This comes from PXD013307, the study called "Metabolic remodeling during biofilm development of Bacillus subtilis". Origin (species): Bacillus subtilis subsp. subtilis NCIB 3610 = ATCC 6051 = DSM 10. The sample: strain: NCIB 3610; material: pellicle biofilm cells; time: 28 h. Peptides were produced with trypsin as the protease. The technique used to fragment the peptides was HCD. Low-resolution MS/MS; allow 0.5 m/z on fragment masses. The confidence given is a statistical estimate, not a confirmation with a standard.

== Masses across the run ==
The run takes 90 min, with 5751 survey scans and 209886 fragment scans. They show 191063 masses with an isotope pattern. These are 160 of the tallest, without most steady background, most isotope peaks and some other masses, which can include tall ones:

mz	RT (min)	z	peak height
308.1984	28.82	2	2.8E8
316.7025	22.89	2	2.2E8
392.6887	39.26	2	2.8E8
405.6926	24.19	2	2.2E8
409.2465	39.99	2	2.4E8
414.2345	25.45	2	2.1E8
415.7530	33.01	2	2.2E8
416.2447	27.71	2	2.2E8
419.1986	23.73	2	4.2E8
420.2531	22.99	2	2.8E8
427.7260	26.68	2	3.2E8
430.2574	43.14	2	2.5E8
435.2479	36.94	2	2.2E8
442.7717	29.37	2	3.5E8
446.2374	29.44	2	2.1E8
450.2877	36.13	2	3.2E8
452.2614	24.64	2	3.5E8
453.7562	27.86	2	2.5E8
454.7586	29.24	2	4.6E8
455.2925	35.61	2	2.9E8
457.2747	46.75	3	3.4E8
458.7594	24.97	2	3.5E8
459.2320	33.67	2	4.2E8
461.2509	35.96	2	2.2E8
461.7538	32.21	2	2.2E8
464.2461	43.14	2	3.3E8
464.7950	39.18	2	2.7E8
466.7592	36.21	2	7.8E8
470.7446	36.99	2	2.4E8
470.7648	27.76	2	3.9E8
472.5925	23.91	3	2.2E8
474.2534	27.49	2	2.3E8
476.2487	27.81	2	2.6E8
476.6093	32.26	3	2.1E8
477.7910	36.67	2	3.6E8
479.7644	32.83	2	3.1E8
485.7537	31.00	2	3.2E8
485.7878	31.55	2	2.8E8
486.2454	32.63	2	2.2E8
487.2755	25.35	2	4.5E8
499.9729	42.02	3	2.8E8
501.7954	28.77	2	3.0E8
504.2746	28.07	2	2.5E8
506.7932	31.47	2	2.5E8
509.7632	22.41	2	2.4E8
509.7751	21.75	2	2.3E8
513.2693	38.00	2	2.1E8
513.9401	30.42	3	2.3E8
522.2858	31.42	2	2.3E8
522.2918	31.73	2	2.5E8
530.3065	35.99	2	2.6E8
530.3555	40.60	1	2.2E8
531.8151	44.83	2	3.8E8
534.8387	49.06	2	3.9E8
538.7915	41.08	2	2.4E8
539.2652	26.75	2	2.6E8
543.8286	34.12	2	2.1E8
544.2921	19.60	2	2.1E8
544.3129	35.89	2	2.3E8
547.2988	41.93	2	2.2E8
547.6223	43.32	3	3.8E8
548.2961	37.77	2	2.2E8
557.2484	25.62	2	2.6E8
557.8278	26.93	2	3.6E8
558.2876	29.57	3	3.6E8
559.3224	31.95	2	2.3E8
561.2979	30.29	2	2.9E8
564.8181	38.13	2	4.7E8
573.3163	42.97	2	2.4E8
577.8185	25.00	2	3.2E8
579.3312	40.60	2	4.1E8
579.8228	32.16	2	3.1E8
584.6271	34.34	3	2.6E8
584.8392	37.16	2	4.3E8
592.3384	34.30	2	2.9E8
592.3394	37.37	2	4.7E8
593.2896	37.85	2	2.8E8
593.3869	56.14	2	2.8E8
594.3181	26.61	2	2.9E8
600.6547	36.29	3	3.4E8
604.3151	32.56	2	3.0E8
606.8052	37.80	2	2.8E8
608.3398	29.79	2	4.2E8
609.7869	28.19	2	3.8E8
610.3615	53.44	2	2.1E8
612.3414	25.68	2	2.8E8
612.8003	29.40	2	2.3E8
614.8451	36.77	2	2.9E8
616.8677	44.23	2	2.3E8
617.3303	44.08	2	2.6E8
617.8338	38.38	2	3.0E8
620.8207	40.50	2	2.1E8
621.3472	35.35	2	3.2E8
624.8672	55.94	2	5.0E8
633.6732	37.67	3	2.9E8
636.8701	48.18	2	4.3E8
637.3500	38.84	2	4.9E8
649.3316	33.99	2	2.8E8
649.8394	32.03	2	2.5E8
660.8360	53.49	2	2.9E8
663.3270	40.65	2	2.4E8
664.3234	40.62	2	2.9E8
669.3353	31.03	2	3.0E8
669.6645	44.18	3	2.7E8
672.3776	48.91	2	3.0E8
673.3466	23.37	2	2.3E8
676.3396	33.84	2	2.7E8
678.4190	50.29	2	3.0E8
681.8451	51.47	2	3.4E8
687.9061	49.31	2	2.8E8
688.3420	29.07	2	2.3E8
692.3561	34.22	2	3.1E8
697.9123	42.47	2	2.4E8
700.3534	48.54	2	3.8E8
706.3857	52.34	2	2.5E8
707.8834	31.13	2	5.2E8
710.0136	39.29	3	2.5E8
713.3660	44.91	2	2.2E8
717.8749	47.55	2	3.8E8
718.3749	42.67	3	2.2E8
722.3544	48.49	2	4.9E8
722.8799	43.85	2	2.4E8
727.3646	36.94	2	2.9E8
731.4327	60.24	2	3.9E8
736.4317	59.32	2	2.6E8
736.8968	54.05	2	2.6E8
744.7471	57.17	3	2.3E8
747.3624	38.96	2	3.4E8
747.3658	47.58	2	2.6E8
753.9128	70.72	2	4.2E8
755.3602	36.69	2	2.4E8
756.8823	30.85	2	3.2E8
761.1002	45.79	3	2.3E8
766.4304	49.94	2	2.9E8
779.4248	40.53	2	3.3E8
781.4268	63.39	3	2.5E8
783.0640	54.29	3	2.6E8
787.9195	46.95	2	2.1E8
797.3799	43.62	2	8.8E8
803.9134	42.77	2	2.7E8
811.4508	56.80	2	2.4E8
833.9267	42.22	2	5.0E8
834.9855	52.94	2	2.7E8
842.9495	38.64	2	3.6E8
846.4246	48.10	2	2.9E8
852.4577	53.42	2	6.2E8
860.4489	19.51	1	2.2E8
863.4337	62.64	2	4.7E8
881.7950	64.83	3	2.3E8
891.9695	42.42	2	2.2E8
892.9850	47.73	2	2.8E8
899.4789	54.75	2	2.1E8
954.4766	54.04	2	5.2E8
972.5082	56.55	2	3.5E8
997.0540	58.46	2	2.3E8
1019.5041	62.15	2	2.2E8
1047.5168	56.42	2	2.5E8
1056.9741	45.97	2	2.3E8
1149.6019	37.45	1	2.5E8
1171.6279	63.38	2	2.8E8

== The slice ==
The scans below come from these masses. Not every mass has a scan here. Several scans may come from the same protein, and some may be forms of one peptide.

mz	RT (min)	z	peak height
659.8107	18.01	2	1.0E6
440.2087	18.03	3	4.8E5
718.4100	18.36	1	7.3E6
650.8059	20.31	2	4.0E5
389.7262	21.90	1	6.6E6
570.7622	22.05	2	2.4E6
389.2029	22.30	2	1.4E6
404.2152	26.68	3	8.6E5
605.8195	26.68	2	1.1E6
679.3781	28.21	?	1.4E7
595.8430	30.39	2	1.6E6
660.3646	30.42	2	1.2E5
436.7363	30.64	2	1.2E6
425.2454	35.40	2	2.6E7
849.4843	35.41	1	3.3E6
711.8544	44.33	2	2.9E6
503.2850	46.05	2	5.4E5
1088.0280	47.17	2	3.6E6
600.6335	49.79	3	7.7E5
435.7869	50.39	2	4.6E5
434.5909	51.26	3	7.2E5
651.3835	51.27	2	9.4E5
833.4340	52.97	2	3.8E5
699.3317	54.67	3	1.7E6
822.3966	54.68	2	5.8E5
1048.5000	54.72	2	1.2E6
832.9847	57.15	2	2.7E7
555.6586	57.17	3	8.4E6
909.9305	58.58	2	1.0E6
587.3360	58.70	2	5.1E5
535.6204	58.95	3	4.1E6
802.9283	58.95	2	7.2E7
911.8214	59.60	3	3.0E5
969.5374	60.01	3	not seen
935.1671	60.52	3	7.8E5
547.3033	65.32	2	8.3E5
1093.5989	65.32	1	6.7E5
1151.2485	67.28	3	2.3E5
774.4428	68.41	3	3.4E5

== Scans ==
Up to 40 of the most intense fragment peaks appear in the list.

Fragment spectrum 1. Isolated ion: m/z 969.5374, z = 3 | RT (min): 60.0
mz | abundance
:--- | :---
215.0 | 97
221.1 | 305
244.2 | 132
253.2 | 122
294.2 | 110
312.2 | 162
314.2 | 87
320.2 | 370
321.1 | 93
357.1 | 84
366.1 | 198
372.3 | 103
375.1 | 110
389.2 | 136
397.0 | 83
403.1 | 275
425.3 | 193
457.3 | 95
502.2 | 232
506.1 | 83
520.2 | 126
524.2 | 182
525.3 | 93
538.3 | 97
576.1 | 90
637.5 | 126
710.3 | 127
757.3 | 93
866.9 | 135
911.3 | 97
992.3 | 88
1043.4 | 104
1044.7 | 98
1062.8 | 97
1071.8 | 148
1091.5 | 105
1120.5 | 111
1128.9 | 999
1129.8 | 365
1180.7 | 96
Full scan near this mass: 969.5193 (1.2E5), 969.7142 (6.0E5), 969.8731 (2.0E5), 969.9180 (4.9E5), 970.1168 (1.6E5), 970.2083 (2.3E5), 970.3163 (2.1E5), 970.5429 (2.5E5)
Best match: YGVMSIPTLLVLKDGEVVETSVGFKPK
Reliability: probable
Labelled peaks: y(21)++ 1128.9, b(3) 320.2, b(2) 221.1, b(8)++ 425.3, y(16)++ 866.9, y(2) 244.2, b(5)-H2O 520.2, y(10) 1091.5, y(3) 372.3, b(5) 538.3

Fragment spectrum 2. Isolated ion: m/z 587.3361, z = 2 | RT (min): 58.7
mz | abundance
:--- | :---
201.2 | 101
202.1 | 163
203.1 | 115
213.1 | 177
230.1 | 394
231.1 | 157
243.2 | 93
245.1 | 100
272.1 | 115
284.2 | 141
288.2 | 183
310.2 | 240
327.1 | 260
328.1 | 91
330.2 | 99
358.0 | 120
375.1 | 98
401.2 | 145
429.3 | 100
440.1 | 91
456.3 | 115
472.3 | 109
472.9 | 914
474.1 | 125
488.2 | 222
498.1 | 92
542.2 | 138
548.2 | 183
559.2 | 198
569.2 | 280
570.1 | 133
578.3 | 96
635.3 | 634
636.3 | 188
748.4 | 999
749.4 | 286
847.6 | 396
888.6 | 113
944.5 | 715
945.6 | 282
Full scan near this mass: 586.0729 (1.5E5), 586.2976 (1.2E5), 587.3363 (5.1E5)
Best match: NDPVLSFLLR
Reliability: secure
Labelled peaks: y(6) 748.4, y(8)++ 472.9, y(8) 944.5, y(5) 635.3, y(7) 847.6, b(2) 230.1, y(6) isotope 749.4, y(8) isotope 945.6, b(3) 327.1, b(3)-NH3 310.2, y(5) isotope 636.3, y(4) 548.2, y(2) 288.2, b(2)-NH3 213.1, a(2) 202.1, y(3) 401.2, parent-H2O++ 578.3

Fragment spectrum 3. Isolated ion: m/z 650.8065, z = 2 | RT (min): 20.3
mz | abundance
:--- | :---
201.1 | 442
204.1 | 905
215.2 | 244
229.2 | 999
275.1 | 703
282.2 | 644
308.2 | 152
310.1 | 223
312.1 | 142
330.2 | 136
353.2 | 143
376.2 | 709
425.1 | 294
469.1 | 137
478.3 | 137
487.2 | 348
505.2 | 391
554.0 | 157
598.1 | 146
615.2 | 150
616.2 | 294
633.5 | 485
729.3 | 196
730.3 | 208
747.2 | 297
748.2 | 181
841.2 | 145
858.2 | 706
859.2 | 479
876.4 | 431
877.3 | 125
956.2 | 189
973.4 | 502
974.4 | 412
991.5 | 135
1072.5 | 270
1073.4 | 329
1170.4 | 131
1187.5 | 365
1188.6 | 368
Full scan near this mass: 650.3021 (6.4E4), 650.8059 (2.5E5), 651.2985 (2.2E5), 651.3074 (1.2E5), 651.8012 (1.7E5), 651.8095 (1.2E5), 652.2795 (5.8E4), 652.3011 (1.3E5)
Best match: IDVD[-18.0106]ENQETAGK
Reliability: uncertain
Alternative assignments: ID[-18.0106]VDENQETAGK - outside chance; IDVDE[-18.0106]NQETAGK - outside chance
The doubt is over which residue is modified.
Labelled peaks under the best match: b(2) 229.2, y(2) 204.1, y(4) 376.2, y(3) 275.1, y(9) 973.4, y(6) 633.5, a(2) 201.1, y(8) 876.4, y(5) 505.2, y(11) 1187.5, y(9)++ or y(5)-H2O 487.2, y(6)-NH3 616.2, b(4) 425.1, y(10) 1072.5, b(3)-H2O 310.1, y(7)-NH3 730.3, y(7)-H2O 729.3, y(6)-H2O++ 308.2, y(9)-H2O++ 478.3, y(11)-NH3 1170.4, y(8) isotope 877.3

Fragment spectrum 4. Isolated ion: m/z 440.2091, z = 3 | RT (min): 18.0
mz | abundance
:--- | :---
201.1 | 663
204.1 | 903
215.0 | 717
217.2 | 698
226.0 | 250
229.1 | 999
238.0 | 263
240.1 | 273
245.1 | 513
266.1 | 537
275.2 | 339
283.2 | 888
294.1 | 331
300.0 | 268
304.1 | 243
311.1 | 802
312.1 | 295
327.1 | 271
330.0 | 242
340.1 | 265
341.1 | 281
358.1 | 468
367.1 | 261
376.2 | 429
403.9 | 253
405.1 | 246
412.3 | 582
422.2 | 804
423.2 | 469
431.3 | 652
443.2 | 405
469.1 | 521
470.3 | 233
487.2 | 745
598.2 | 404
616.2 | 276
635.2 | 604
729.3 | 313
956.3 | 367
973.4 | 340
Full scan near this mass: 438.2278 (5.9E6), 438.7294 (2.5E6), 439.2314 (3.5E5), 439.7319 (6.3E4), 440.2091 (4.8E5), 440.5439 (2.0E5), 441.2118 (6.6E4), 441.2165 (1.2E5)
Best match: IDVDENQETAGK
Reliability: probable
Labelled peaks: b(2) 229.1, y(2) 204.1, a(2) 201.1, y(4) 376.2, b(4) 443.2, y(3) 275.2

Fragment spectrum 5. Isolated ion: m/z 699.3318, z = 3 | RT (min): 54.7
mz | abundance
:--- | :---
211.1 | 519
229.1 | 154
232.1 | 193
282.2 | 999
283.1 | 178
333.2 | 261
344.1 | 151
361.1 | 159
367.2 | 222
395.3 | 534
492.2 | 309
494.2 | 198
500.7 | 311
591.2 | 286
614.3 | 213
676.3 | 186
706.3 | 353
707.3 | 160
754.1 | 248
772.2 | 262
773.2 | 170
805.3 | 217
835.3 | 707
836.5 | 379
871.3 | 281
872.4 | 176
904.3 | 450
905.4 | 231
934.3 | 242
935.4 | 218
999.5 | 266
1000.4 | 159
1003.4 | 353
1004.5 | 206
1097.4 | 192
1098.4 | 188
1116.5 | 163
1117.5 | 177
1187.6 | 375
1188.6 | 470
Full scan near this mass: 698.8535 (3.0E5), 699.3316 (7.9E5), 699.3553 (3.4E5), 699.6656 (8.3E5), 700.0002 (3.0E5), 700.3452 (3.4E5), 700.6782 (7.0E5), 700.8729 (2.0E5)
Best match: YAHEISAVQYVEDVMEGR
Reliability: secure
Labelled peaks: y(7) 835.3, y(7) isotope 836.5, y(6) 706.3, b(9)++ 500.7, y(4) 492.2, y(5) 591.2, b(8) 871.3, b(9) 999.5, b(7) 772.2, y(8) 934.3, b(5) 614.3, y(2) 232.1, y(9) 1097.4, b(8) isotope 872.4, b(7) isotope 773.2, y(6) isotope 707.3, b(9) isotope 1000.4, y(3) 361.1, a(3) or y(3)-NH3 344.1

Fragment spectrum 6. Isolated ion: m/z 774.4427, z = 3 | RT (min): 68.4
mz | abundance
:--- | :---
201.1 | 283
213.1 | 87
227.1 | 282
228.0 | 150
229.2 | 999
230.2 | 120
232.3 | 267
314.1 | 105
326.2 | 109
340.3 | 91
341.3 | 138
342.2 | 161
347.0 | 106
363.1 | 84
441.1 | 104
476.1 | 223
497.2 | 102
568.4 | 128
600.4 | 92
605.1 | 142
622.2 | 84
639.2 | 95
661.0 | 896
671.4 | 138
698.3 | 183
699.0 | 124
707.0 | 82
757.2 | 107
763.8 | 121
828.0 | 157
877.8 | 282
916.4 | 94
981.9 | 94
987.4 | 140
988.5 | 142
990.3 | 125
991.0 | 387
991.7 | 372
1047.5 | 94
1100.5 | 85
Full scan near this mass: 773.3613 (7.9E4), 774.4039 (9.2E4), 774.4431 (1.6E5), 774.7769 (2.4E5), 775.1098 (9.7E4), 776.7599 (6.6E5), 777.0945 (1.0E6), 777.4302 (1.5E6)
Best match: unidentified

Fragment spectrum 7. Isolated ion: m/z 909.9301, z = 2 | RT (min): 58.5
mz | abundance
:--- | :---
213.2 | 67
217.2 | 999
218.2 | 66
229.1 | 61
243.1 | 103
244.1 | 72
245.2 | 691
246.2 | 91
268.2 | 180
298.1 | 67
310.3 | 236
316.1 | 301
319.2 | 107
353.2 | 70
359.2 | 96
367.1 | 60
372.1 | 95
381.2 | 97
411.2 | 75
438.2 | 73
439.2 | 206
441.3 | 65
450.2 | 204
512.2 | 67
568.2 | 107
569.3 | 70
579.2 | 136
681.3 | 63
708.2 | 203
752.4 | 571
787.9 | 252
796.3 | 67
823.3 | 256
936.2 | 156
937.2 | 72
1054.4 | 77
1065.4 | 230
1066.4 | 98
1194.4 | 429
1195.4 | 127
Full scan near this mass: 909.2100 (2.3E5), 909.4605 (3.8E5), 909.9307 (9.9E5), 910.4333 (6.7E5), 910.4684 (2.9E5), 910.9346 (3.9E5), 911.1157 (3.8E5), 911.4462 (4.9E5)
Best match: MIAPVLEELDQ[+0.9840]EMGDK
Reliability: secure
Labelled peaks: a(2) 217.2, b(2) 245.2, y(13)++ 752.4, y(10) 1194.4, b(3) 316.1, y(7) 823.3, y(14)++ 787.9, y(9) 1065.4, y(4) 450.2, y(6) 708.2, y(8) 936.2, y(5) 579.2, y(10) isotope 1195.4, y(3) 319.2, y(9) isotope 1066.4, y(8) isotope 937.2, b(3)-H2O 298.1, b(5) 512.2

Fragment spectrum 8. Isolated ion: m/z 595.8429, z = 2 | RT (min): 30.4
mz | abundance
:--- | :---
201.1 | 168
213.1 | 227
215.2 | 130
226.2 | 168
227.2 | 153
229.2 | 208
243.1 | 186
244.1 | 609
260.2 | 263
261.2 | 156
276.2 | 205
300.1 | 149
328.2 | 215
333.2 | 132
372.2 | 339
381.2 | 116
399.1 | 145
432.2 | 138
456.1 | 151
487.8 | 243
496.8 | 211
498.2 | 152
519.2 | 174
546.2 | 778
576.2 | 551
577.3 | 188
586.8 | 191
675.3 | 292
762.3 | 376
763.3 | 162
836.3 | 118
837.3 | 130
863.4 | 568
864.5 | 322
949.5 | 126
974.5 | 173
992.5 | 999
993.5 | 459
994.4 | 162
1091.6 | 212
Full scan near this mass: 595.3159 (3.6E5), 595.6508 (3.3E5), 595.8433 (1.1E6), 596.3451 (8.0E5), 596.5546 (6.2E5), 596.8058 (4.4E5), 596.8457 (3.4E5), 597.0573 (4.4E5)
Relative to scan 1, the neutral mass is about 1715.92 Da lighter. Recurring here: that scan's y(2), y(3) and y(10).
Best match: VVETSVGFKPK
Reliability: secure
Labelled peaks: y(9) 992.5, y(10)++ 546.2, y(2) 244.1, y(8) 863.4, y(5) 576.2, y(9) isotope 993.5, y(7) 762.3, y(3) 372.2, y(8) isotope 864.5, y(6) 675.3, b(3) 328.2, y(10) 1091.6, y(9)++ 496.8, parent-H2O++ 586.8, y(5) isotope 577.3, y(4) 519.2, y(9)-H2O 974.5, y(7) isotope 763.3, b(5)-H2O 498.2, a(3) 300.1, y(8)++ 432.2

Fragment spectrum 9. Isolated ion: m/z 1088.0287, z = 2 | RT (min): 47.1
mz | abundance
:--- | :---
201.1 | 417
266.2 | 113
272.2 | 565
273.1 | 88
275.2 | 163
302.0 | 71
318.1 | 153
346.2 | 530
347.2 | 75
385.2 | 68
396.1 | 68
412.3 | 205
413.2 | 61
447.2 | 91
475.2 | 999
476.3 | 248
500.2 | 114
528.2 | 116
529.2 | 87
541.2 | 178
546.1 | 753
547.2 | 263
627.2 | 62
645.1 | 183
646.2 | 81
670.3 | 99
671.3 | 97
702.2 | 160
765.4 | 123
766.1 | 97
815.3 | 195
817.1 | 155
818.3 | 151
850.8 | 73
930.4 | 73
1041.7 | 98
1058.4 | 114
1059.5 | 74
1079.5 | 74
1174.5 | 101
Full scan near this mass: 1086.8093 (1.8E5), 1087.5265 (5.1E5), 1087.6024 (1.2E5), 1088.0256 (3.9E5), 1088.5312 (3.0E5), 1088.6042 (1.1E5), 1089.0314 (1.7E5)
Best match: no confident match

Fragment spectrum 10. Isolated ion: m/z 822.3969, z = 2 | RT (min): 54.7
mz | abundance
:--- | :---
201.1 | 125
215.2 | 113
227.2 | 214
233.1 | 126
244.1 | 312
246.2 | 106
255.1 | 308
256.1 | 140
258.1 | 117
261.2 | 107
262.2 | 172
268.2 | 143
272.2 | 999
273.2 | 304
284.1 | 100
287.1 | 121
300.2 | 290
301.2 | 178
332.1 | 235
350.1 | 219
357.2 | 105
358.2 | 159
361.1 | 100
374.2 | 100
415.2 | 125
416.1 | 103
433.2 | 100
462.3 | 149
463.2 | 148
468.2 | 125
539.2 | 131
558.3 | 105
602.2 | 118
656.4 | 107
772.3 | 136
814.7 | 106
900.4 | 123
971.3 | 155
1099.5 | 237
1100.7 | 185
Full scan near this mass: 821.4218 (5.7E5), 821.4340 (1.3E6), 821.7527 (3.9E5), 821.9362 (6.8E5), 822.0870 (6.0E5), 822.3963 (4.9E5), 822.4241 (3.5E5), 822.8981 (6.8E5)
Best match: WLMNTMYELTVDK
Reliability: probable
Labelled peaks: a(2) 272.2, y(2)-H2O 244.1, b(2) 300.2, y(9) 1099.5, y(9) isotope 1100.7, y(2) 262.2, y(4) 462.3, y(5)-NH3 558.3, y(3) 361.1

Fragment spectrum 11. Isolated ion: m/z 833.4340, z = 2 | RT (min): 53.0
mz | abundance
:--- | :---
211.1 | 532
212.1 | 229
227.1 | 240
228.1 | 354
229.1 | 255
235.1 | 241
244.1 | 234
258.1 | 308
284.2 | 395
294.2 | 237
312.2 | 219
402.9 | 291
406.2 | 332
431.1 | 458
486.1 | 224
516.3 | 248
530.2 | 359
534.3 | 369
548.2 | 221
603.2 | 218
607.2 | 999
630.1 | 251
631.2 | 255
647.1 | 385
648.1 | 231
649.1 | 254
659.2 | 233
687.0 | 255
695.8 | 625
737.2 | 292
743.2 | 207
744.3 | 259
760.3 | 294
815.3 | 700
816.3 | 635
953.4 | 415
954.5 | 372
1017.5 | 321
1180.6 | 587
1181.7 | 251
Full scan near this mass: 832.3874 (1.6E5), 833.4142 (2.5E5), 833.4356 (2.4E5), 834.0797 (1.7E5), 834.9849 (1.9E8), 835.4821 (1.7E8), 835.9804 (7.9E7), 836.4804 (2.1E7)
Best match: SSTPIYEQIIQQMK
Reliability: secure
Labelled peaks: y(11)++ 695.8, y(9) 1180.6, y(5) or y(10)++ 647.1, y(4) 534.3, y(3) 406.2, y(8) 1017.5, b(3)-H2O 258.1, b(7)-H2O or y(6) 760.3, y(11)-H2O++ 687.0, b(6)-H2O 631.2, b(6) 649.1, y(9) isotope 1181.7, y(4)-H2O 516.3, b(5) 486.1

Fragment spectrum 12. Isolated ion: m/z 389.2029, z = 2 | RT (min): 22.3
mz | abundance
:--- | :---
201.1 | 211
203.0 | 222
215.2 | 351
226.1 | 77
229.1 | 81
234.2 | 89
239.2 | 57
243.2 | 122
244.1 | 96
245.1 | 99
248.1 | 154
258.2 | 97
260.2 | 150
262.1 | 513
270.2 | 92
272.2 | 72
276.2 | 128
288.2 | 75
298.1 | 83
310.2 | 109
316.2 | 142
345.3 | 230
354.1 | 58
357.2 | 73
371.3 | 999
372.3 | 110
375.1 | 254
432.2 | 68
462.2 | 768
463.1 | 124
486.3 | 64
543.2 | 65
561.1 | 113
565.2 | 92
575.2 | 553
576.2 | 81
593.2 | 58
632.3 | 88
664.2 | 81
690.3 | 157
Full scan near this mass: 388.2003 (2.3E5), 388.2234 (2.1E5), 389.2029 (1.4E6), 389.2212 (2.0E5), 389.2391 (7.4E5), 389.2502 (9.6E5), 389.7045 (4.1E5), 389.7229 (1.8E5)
Best match: SDISLDK
Reliability: secure
Labelled peaks: y(4) 462.2, y(5) 575.2, y(2) 262.1, y(3) 375.1, b(2) 203.0, y(6) 690.3, b(3) 316.2, y(4) isotope 463.1, y(2)-NH3 245.1, b(3)-H2O 298.1, y(5) isotope 576.2, y(3)-H2O 357.2

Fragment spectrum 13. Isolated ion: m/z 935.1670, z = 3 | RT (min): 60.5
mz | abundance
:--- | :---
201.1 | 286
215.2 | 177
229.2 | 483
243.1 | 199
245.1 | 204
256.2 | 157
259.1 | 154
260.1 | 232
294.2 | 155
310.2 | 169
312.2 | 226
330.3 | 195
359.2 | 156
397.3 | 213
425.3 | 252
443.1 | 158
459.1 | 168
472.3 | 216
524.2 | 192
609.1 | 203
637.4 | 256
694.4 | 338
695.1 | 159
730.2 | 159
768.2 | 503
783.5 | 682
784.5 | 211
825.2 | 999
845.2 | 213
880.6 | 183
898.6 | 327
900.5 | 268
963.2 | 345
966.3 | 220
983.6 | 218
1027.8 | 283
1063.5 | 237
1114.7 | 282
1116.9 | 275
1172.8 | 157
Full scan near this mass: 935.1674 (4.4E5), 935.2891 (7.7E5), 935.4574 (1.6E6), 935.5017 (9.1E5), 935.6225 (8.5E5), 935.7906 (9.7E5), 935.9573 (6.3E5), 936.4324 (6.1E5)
Best match: IDVDENQETAGK[+70.0419]YGVMSIPTLLVLK
Reliability: outside chance
Labelled peaks: y(7) 783.5, b(2) 229.2, a(2) 201.1, y(10) 1114.7, y(20)++ 1116.9, y(2) 260.1, y(9) 983.6, y(4) 472.3, y(15)++ or b(15)++ 845.2, y(7) isotope 784.5, y(2)-NH3 243.1, y(16)++ 880.6, b(3)-H2O 310.2, b(4) 443.1, y(3) 359.2

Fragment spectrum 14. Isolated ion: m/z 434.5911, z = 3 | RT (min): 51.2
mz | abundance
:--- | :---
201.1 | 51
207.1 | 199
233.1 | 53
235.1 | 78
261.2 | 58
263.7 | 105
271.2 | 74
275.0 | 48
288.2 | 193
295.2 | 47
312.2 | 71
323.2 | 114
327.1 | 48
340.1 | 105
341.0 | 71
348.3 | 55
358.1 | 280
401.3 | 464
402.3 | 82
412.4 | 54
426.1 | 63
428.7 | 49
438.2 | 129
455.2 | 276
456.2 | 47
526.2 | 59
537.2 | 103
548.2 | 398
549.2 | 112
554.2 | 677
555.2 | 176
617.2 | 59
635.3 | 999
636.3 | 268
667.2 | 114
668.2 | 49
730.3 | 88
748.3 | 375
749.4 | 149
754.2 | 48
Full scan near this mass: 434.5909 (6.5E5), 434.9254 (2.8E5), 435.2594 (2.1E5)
Against scan 2, this peptide measures about 128.09 Da heavier. Recurring here: scan 2's y(2), y(3), y(4), y(5) and y(6). Shifted by that mass: that scan's b(2) to 358.1 (b(3) here), b(3) to 455.2 (b(4) here).
Best match: KNDPVLSFLLR
Reliability: secure
Labelled peaks: y(5) 635.3, b(5) 554.2, y(3) 401.3, y(4) 548.2, y(6) 748.3, b(3) 358.1, b(4) 455.2, y(5) isotope 636.3, y(2) 288.2, b(5) isotope 555.2, y(6) isotope 749.4, b(4)-NH3 438.2, b(6) 667.2, y(4) isotope 549.2, b(3)-H2O 340.1, y(3) isotope 402.3, y(2)-NH3 271.2, y(3)++ 201.1, parent-H2O+++ 428.7, b(6) isotope 668.2, b(7) 754.2, b(4) isotope 456.2

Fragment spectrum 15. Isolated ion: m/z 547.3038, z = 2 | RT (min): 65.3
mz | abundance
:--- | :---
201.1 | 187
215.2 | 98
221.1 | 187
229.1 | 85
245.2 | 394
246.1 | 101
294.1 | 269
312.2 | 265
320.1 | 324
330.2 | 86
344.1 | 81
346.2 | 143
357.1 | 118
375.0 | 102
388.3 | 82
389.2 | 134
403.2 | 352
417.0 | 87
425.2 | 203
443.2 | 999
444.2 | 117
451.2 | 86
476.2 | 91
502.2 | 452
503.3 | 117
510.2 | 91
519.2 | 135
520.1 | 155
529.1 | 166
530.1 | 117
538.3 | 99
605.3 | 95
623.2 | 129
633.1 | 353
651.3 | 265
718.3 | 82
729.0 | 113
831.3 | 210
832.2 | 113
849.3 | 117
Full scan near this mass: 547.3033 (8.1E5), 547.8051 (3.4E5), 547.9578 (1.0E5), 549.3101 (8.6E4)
Best match: YGVMSIPTLL
Reliability: secure
Labelled peaks: y(4) 443.2, y(2) 245.2, b(3) 320.1, b(6) 651.3, b(8)-H2O 831.3, y(4)-H2O 425.2, b(2) 221.1, b(5)-H2O 520.1, y(3) 346.2, b(8) 849.3, y(4) isotope 444.2, b(8)-H2O isotope 832.2, a(5) 510.2, b(4) 451.2

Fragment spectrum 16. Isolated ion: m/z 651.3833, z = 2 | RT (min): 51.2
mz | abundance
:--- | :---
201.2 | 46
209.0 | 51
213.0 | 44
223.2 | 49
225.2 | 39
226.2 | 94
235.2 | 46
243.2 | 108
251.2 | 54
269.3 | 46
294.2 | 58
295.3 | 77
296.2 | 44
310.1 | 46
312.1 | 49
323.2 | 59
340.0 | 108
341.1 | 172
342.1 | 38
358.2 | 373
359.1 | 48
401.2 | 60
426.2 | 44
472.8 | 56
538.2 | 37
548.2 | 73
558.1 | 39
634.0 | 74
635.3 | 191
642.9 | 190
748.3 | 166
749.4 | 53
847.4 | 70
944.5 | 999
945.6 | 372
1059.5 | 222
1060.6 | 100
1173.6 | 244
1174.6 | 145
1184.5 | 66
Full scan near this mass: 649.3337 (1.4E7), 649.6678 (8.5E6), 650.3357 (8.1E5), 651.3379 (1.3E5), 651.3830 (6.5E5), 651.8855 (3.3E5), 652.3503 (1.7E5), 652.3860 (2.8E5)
The same neutral mass as scan 14, in a different charge state and at about the same time. Shared peaks include that scan's b(3), y(3), y(4), y(5) and y(6).
Best match: KNDPVLSFLLR
Reliability: secure
Labelled peaks: y(8) 944.5, b(3) 358.2, y(8) isotope 945.6, y(10) 1173.6, y(9) 1059.5, y(5) 635.3, b(3)-NH3 341.1, y(6) 748.3, y(10) isotope 1174.6, b(3)-H2O 340.0, b(2) 243.2, y(9) isotope 1060.6, b(2)-NH3 226.2, y(4) 548.2, y(7) 847.4, y(3) 401.2, y(8)++ 472.8, y(6) isotope 749.4, b(3) isotope 359.1, b(2)-H2O 225.2

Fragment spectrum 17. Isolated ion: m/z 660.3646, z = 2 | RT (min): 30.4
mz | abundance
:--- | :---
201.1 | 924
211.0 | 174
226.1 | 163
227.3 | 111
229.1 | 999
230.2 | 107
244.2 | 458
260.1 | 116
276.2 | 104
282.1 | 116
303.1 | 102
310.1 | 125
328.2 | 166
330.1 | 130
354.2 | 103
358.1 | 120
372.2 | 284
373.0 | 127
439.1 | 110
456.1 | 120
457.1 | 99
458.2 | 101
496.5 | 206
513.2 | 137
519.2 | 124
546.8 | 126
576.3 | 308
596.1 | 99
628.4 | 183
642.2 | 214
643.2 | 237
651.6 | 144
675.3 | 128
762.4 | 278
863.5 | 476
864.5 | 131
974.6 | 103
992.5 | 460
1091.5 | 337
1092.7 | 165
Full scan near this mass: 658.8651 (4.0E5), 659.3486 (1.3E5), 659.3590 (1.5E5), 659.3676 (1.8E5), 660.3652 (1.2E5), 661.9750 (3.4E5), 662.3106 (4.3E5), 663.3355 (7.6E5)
Against scan 8, the neutral mass is about 129.04 Da heavier. Shared peaks include that scan's y(3), y(4), y(5), y(6), y(7), y(8), y(9) and y(10).
Best match: EVVETSVGFKPK
Reliability: secure
Labelled peaks: b(2) 229.1, a(2) 201.1, y(8) 863.5, y(9) 992.5, y(2) 244.2, y(10) 1091.5, y(5) 576.3, y(3) 372.2, y(7) 762.4, b(2)-H2O 211.0, b(3) 328.2, y(10) isotope 1092.7, y(2)-H2O 226.1, parent-H2O++ 651.6, y(8) isotope 864.5, y(6) 675.3, b(3)-H2O 310.1, y(4) 519.2, y(3)-H2O 354.2, y(11)++ 596.1

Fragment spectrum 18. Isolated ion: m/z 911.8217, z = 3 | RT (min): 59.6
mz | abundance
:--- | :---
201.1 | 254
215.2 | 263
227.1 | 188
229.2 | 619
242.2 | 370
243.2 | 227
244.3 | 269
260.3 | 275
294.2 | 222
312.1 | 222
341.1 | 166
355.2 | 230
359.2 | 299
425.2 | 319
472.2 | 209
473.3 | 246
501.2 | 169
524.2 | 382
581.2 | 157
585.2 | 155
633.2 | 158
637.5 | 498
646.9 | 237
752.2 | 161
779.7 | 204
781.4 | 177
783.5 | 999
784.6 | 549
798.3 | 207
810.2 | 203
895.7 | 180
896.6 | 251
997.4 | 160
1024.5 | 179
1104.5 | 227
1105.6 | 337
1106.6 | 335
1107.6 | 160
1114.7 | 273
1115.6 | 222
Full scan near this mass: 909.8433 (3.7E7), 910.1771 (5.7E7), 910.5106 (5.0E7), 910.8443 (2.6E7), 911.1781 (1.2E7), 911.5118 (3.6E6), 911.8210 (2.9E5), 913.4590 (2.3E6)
Best match: IDVDENQETAGKYGVMSIPTLLVLK
Reliability: secure
Labelled peaks: y(7) 783.5, b(2) 229.2, y(7) isotope 784.6, y(2)-H2O 242.2, b(4)-H2O 425.2, y(3) 359.2, y(2) 260.3, y(10) 1114.7, a(2) 201.1, y(8) 896.6, y(4) or b(8)++ 472.2, y(15)++ 810.2, b(19)++ or y(19)++ 1024.5, y(14)++ 781.4

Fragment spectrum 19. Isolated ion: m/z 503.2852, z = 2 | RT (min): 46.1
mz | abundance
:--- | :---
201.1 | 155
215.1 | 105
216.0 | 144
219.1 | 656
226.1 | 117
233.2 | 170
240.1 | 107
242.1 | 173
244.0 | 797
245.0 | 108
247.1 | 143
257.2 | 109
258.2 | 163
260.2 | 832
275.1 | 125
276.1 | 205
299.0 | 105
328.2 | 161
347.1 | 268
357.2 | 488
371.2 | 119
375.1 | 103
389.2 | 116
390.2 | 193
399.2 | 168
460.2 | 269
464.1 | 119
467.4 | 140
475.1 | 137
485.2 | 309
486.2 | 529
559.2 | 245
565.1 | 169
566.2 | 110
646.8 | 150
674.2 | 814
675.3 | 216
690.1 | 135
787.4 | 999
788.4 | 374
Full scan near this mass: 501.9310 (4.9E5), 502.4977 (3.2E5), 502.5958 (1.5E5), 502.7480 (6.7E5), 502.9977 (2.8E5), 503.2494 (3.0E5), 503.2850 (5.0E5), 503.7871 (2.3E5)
Best match: AFLDVLAEK
Reliability: secure
Labelled peaks: y(7) 787.4, y(6) 674.2, b(2) 219.1, y(7) isotope 788.4, y(4) 460.2, y(3) 347.1, y(5) 559.2, y(6) isotope 675.3, y(2) 276.1, b(2)-H2O 201.1

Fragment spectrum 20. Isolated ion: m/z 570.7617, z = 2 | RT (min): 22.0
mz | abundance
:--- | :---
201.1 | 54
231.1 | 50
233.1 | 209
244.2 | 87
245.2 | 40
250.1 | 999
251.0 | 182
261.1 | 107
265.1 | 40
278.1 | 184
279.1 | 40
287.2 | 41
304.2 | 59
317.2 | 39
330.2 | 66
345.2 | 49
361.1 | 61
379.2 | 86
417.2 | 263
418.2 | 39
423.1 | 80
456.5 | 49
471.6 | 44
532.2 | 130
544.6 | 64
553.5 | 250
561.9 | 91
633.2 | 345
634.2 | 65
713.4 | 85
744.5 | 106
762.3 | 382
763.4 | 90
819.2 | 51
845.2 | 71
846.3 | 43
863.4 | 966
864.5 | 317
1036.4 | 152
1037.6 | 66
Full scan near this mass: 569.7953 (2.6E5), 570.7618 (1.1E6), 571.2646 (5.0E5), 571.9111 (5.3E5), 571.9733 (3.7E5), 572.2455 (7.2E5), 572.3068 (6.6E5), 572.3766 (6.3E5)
Best match: NYTETDIER
Reliability: secure
Labelled peaks: a(2) 250.1, y(7) 863.4, y(6) 762.3, y(5) 633.2, y(7) isotope 864.5, y(3) 417.2, b(2) 278.1, y(4) 532.2, b(2)-NH3 261.1, parent-H2O++ 561.9, y(6) isotope 763.4, b(3) 379.2, y(5) isotope 634.2, b(3)-H2O 361.1, y(2) 304.2, b(7)-H2O 819.2, y(2)-NH3 287.2, y(5)++ 317.2, y(3) isotope 418.2

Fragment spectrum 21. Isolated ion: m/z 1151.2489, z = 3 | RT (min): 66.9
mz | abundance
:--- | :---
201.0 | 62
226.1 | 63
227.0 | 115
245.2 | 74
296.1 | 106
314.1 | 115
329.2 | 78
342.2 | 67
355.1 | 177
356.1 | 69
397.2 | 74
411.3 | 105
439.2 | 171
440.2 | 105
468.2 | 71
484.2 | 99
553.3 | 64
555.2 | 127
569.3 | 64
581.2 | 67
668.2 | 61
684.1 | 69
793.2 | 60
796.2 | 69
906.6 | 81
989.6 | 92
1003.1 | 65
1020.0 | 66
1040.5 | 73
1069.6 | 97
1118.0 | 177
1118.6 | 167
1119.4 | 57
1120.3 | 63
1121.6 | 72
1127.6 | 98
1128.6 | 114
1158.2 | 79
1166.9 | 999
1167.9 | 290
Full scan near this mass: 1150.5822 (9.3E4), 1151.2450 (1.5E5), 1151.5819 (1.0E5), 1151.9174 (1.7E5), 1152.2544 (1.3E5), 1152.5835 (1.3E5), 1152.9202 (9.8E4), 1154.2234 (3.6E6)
Best match: LISLQEEC[+57.0215]FPPPFPQELLWSEDQLASHIK
Reliability: probable
Labelled peaks: y(20)++ 1166.9, y(19)++ 1118.0, y(5) or b(5) 555.2, b(3) 314.1, b(2) 227.0, b(3)-H2O 296.1, y(4) 484.2, y(10) 1127.6, y(18)++ 1069.6, y(3) 397.2, y(9) 1040.5, b(9) 1120.3, y(6) 668.2

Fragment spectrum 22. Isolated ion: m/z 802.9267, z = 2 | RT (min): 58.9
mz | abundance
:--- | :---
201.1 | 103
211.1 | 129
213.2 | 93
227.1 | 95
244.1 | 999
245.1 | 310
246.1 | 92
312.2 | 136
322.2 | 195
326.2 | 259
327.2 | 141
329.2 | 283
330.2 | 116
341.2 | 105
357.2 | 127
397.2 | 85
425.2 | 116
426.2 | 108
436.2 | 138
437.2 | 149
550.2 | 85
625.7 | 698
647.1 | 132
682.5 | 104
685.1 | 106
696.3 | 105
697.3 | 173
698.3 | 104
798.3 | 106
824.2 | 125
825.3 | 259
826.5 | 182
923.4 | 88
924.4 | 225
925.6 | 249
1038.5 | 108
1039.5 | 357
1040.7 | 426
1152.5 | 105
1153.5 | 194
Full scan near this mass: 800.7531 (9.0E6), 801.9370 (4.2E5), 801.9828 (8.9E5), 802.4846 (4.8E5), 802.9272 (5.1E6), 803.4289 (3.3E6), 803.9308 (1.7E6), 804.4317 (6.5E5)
Best match: GADLPIDVQFINFR
Reliability: secure
Labelled peaks: b(3) 244.1, b(10)-NH3 1039.5, a(4) 329.2, y(2) 322.2, y(3) or b(5)-H2O 436.2, b(4) 357.2, y(8) 1038.5, y(5) 696.3, b(11)-NH3 1152.5, y(7) 923.4

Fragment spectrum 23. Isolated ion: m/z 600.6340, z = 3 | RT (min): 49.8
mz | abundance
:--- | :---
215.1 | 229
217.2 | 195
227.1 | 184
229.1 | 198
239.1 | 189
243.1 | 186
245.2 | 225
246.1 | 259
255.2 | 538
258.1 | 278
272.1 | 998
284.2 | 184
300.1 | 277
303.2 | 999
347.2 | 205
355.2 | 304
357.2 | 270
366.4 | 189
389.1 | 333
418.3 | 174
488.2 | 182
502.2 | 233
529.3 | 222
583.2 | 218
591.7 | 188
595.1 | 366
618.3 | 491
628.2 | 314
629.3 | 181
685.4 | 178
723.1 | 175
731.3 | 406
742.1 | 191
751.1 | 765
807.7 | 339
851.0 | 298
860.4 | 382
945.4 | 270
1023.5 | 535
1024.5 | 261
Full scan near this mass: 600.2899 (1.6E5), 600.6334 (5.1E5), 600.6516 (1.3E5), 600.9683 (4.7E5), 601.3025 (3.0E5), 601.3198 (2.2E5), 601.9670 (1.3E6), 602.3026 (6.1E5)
Against scan 10, this peptide measures about 156.10 Da heavier. Recurring here: that scan's b(2). Shifted by that mass: that scan's y(2) to 418.3 (y(3) here), y(4) to 618.3 (y(5) here).
Best match: WLMNTMYELTVDKR
Reliability: secure
Labelled peaks: y(2) 303.2, a(2) 272.1, y(12)++ 751.1, y(8) 1023.5, y(5) 618.3, y(6) 731.3, y(7) 860.4, y(13)++ 807.7, b(6)++ 389.1, y(10)++ or b(5)-H2O 628.2, b(2) 300.1, y(8) isotope 1024.5, y(6)++ 366.4, b(9)++ 591.7, y(11)++ 685.4, y(3) 418.3

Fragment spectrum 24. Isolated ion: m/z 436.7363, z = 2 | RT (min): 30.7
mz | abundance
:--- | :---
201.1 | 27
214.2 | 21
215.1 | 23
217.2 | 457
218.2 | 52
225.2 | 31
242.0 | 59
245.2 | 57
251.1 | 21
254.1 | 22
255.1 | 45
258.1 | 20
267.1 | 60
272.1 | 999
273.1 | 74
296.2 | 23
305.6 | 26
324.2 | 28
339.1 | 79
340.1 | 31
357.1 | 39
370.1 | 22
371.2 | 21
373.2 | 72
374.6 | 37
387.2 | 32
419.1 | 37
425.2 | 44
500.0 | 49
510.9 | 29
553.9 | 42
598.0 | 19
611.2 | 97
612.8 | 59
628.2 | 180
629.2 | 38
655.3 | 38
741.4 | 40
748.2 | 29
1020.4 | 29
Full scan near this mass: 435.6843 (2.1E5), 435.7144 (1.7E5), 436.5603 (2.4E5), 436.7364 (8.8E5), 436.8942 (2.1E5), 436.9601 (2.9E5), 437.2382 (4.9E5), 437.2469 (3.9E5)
Best match: MIQIDPR
Reliability: secure
Labelled peaks: y(2) 272.1, a(2) 217.2, y(5) 628.2, y(5)-NH3 611.2, b(3) 373.2, b(2) 245.2, y(2)-NH3 255.1, y(6) 741.4, y(5) isotope 629.2, y(3) 387.2, y(2)-H2O 254.1, y(3)-NH3 370.1

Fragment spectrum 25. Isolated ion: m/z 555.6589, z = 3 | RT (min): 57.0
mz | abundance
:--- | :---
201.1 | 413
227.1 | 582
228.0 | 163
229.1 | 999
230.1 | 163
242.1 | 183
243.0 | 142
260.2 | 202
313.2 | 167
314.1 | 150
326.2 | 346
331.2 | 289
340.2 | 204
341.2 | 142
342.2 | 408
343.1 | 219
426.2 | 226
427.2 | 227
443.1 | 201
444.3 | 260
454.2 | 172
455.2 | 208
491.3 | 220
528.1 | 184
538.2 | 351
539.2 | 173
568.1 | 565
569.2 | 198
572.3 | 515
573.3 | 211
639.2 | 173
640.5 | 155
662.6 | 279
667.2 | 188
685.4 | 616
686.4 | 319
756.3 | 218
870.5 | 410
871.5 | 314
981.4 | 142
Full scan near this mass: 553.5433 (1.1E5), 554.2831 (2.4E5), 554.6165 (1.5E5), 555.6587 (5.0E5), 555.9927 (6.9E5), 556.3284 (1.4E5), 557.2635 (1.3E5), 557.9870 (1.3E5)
Best match: VELPEVQNAIQIALK
Reliability: secure
Labelled peaks: b(2) 229.1, y(6) 685.4, b(5) 568.1, y(5) 572.3, a(2) 201.1, y(8) 870.5, b(3) 342.2, b(10)-H2O++ 538.2, y(6) isotope 686.4, y(3) 331.2, y(12)++ 662.6, y(4) 444.3, y(4)-NH3 or y(8)-NH3++ 427.2, y(7) 756.3, y(5) isotope 573.3, b(8)++ 455.2, y(2) 260.2, b(5) isotope 569.2, b(6) 667.2, y(2)-H2O 242.1, y(3)-H2O 313.2

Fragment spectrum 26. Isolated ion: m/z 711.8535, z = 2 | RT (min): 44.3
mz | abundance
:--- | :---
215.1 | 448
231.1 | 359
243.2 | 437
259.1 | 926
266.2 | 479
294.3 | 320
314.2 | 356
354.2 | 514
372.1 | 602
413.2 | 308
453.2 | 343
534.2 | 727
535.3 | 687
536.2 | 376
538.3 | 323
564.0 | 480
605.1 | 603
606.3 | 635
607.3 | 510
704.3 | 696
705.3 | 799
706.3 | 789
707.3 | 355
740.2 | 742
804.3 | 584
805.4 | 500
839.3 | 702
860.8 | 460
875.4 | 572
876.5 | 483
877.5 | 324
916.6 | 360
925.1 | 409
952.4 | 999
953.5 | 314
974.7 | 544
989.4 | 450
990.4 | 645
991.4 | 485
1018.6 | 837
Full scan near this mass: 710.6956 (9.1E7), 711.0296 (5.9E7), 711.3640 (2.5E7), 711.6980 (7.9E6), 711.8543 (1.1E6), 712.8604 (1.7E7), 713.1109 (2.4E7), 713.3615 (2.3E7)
Best match: EELVLVSDDEFK
Reliability: secure
Labelled peaks: y(8) 952.4, b(2) 259.1, y(6) 740.2, y(7) 839.3, b(3) 372.1, y(4) 538.3, y(8) isotope 953.5

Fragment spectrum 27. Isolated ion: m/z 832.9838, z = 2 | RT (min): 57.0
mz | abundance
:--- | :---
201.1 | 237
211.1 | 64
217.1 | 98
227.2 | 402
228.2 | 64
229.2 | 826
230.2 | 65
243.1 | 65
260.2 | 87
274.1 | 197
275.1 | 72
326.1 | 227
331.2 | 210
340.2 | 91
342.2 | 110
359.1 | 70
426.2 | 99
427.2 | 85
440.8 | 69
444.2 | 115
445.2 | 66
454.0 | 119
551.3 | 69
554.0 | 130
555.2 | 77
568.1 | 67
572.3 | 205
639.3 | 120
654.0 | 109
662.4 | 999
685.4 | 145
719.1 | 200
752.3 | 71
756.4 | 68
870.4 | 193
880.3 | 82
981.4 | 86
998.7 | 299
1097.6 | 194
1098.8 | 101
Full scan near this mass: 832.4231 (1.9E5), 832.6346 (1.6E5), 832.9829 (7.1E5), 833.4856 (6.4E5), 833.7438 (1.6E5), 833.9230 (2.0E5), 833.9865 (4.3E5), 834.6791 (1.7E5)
The same neutral mass as scan 25, at another charge and at about the same time. The peaks in common include that scan's y(2), y(3), y(4), y(5), y(6), y(7), y(8) and y(12)++.
Best match: VELPEVQNAIQIALK
Reliability: secure
Labelled peaks: y(12)++ 662.4, b(2) 229.2, y(9) 998.7, a(2) 201.1, y(3) 331.2, y(5) 572.3, y(13)++ 719.1, y(10) 1097.6, y(8) 870.4, y(6) 685.4, a(6) 639.3, y(4) 444.2, b(3) 342.2, y(10) isotope 1098.8, y(4)-H2O 426.2, y(2) 260.2, b(5)-NH3 551.3, y(7) 756.4, b(5) 568.1, y(2)-NH3 243.1, b(2)-H2O 211.1

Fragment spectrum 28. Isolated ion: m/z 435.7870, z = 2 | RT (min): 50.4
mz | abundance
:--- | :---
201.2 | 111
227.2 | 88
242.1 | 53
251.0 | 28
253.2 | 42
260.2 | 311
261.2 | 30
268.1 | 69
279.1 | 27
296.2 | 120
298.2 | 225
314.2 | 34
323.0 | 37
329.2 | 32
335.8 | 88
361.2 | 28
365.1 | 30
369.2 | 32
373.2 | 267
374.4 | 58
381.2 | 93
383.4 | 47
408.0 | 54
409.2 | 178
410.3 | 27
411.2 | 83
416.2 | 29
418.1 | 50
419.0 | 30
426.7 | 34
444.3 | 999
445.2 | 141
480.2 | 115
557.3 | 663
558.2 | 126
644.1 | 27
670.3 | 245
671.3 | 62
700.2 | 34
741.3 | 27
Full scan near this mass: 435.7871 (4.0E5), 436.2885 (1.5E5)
Best match: EALLALLK
Reliability: secure
Labelled peaks: y(4) 444.3, y(5) 557.3, y(2) 260.2, y(3) 373.2, y(6) 670.3, b(4)-H2O 409.2, y(4) isotope 445.2, y(5) isotope 558.2, b(3)-H2O 296.2, b(5)-H2O 480.2, b(2) 201.2, y(6)++ 335.8, y(6) isotope 671.3, y(3) isotope 374.4, y(2)-H2O 242.1, b(3) 314.2, b(4)-H2O isotope 410.3

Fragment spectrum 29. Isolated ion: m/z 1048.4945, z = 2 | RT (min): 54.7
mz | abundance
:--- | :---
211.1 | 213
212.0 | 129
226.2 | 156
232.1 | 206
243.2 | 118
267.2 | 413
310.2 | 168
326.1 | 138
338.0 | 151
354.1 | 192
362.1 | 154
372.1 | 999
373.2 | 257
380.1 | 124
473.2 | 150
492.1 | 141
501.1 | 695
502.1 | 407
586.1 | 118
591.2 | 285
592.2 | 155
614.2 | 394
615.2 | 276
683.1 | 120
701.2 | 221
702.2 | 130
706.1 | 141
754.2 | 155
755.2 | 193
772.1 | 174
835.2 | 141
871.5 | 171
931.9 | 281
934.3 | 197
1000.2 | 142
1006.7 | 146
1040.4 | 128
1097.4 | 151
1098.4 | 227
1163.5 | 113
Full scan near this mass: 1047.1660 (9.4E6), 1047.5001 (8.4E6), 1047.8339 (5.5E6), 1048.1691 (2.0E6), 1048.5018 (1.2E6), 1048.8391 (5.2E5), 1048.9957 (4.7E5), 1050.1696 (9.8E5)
Same neutral mass as scan 5, at another charge and at about the same time. Shared peaks include that scan's b(8), y(2), y(4), y(5), y(6), y(7), y(8) and y(9).
Best match: YAHEISAVQYVEDVMEGR
Reliability: secure
Labelled peaks: b(3) 372.1, b(4) 501.1, b(5) 614.2, y(5) 591.2, b(3) isotope 373.2, b(6) 701.2, y(2) 232.1, y(8) 934.3, b(3)-H2O 354.1, b(7) 772.1, b(8) 871.5, b(7)-H2O 754.2, y(9) 1097.4, a(4) 473.2, y(7) 835.2, y(6) 706.1, y(4) 492.1, b(6) isotope 702.2, b(6)-H2O 683.1, a(5) 586.1

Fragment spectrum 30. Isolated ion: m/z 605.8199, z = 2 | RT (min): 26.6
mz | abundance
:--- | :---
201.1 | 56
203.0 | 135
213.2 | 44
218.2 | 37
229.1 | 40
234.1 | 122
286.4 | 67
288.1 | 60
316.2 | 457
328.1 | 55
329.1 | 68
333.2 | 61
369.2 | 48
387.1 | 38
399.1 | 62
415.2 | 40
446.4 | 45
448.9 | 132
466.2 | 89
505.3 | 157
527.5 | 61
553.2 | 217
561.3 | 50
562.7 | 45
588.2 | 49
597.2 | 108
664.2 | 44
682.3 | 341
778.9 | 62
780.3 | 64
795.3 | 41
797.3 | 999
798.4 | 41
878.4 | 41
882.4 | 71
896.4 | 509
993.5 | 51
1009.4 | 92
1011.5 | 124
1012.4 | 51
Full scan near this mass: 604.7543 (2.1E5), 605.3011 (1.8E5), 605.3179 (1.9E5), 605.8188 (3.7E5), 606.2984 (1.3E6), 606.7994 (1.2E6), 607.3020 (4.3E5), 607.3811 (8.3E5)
Best match: AKESSFDIVSK
Reliability: secure
Labelled peaks: y(3)-NH3 316.2, y(9) 1011.5, y(2) 234.1, y(8) 882.4, b(3) 329.1, b(4)-NH3 399.1, y(3) 333.2, y(9)-H2O 993.5, y(9) isotope 1012.4, y(5) 561.3, y(4) 446.4, b(8) 878.4, y(7) 795.3

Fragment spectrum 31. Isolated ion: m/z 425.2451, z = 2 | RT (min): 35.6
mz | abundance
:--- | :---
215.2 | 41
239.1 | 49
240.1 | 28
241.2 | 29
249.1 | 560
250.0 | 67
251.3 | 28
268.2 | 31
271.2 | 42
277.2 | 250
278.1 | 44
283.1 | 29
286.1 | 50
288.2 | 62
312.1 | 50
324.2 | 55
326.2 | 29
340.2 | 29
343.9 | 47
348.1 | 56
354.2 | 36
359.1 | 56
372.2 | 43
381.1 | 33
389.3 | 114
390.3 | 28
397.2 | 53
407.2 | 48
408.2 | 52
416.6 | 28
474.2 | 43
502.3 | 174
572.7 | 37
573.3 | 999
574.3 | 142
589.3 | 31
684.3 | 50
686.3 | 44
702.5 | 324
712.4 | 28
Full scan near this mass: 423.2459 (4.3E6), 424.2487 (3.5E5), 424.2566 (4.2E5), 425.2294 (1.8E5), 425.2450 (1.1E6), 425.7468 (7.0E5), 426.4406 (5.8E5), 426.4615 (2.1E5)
Best match: FEALTIR
Reliability: secure
Labelled peaks: y(5) 573.3, a(2) 249.1, y(6) 702.5, b(2) 277.2, y(4) 502.3, y(5) isotope 574.3, y(3) 389.3, y(2) 288.2, b(3) 348.1, y(6)-H2O 684.3, y(3)-NH3 372.2, y(2)-NH3 271.2, y(3) isotope 390.3

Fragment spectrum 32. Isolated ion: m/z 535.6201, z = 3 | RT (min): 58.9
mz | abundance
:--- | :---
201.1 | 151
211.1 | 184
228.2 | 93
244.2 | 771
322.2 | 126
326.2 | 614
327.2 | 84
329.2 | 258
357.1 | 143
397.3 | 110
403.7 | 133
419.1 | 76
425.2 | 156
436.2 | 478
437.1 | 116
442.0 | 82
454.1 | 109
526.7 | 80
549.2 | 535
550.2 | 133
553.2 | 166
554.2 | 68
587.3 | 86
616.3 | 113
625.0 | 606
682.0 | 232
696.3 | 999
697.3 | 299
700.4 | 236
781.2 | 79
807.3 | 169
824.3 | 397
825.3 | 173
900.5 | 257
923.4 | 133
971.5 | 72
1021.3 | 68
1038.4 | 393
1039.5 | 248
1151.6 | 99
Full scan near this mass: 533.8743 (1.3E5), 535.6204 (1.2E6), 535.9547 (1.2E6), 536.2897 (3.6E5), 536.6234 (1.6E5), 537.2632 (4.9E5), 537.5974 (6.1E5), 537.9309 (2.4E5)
The same neutral mass as scan 22, in a different charge state and at about the same time. The peaks in common include scan 22's b(3), b(4), y(2), y(5), y(7) and y(8).
Best match: GADLPIDVQFINFR
Reliability: secure
Labelled peaks: y(5) 696.3, b(3) 244.2, y(10)++ 625.0, y(4) 549.2, y(3) 436.2, y(6) 824.3, y(8) 1038.4, y(5) isotope 697.3, y(8) isotope 1039.5, y(6) isotope 825.3, y(6)-NH3 807.3, b(4) 357.1, y(4) isotope 550.2, y(7) 923.4, y(2) 322.2, y(3) isotope 437.1, y(10)-NH3++ or y(10)-H2O++ 616.3, b(5) 454.1, y(9) 1151.6, b(8) 781.2, y(3)-NH3 419.1

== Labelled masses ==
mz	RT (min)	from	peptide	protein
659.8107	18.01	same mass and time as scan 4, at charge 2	IDVDENQETAGK	trxA
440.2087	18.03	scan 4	IDVDENQETAGK	trxA
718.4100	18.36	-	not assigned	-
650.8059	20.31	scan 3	IDVD[-18.0106]ENQETAGK (site uncertain)	trxA
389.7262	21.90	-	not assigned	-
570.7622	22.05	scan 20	NYTETDIER	ykwB
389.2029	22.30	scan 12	SDISLDK	yitK
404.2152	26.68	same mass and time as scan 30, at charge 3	AKESSFDIVSK	yitK
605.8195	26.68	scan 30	AKESSFDIVSK	yitK
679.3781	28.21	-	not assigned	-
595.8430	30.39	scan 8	VVETSVGFKPK	trxA
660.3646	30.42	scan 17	EVVETSVGFKPK	trxA
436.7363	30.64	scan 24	MIQIDPR	ytrA
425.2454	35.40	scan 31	FEALTIR	ykwB
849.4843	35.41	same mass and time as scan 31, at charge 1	FEALTIR	ykwB
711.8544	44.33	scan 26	EELVLVSDDEFK	yitK
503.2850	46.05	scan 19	AFLDVLAEK	yxbF
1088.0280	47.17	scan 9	not assigned	-
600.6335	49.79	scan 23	WLMNTMYELTVDKR	ykwB
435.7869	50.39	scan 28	EALLALLK	yxbF
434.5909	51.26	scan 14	KNDPVLSFLLR	ykwB
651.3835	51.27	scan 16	KNDPVLSFLLR	ykwB
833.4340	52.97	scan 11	SSTPIYEQIIQQMK	ytrA
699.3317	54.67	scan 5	YAHEISAVQYVEDVMEGR	ykwB
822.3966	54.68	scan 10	WLMNTMYELTVDK	ykwB
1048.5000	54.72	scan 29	YAHEISAVQYVEDVMEGR	ykwB
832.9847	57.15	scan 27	VELPEVQNAIQIALK	yitK
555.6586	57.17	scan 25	VELPEVQNAIQIALK	yitK
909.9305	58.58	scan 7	MIAPVLEELDQ[+0.9840]EMGDK	trxA
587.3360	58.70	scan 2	NDPVLSFLLR	ykwB
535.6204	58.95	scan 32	GADLPIDVQFINFR	yitK
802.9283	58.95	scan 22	GADLPIDVQFINFR	yitK
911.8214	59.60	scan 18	IDVDENQETAGKYGVMSIPTLLVLK	trxA
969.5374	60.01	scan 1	YGVMSIPTLLVLKDGEVVETSVGFKPK	trxA
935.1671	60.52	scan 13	IDVDENQETAGK[+70.0419]YGVMSIPTLLVLK (only a guess)	trxA, if the peptide is right
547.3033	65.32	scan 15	YGVMSIPTLL	trxA
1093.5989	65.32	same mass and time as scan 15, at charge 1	YGVMSIPTLL	trxA
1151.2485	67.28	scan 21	LISLQEEC[+57.0215]FPPPFPQELLWSEDQLASHIK	ykwB
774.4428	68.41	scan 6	not assigned	-

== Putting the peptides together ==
- Scans 1, 3, 4, 7, 8, 15, 17 and 18: 7 peptides of Thioredoxin (trxA, P14949). These scans cover residues 34-49 and 55-93 of its 104 residues. Scan 13 may belong here too.
- Scans 2, 5, 10, 14, 16, 20, 21, 23, 29 and 31: 8 peptides of Uncharacterized N-acetyltransferase YkwB (ykwB, Q796K9). These scans cover residues 15-59, 132-145 and 161-189 of its 226 residues.
- Scans 11 and 24: 2 peptides of HTH-type transcriptional repressor YtrA (ytrA, O34712). These scans cover residues 1-21 of its 130 residues.
- Scans 12, 22, 25, 26, 27, 30 and 32: 5 peptides of Nucleotide-binding protein BSU11020 (yitK, O06746). These scans cover residues 2-27, 40-58 and 150-163 of its 163 residues.
- Scans 19 and 28: 2 peptides of Uncharacterized HTH-type transcriptional regulator YxbF (yxbF, P46330). These scans cover residues 11-18 and 210-218 of its 380 residues.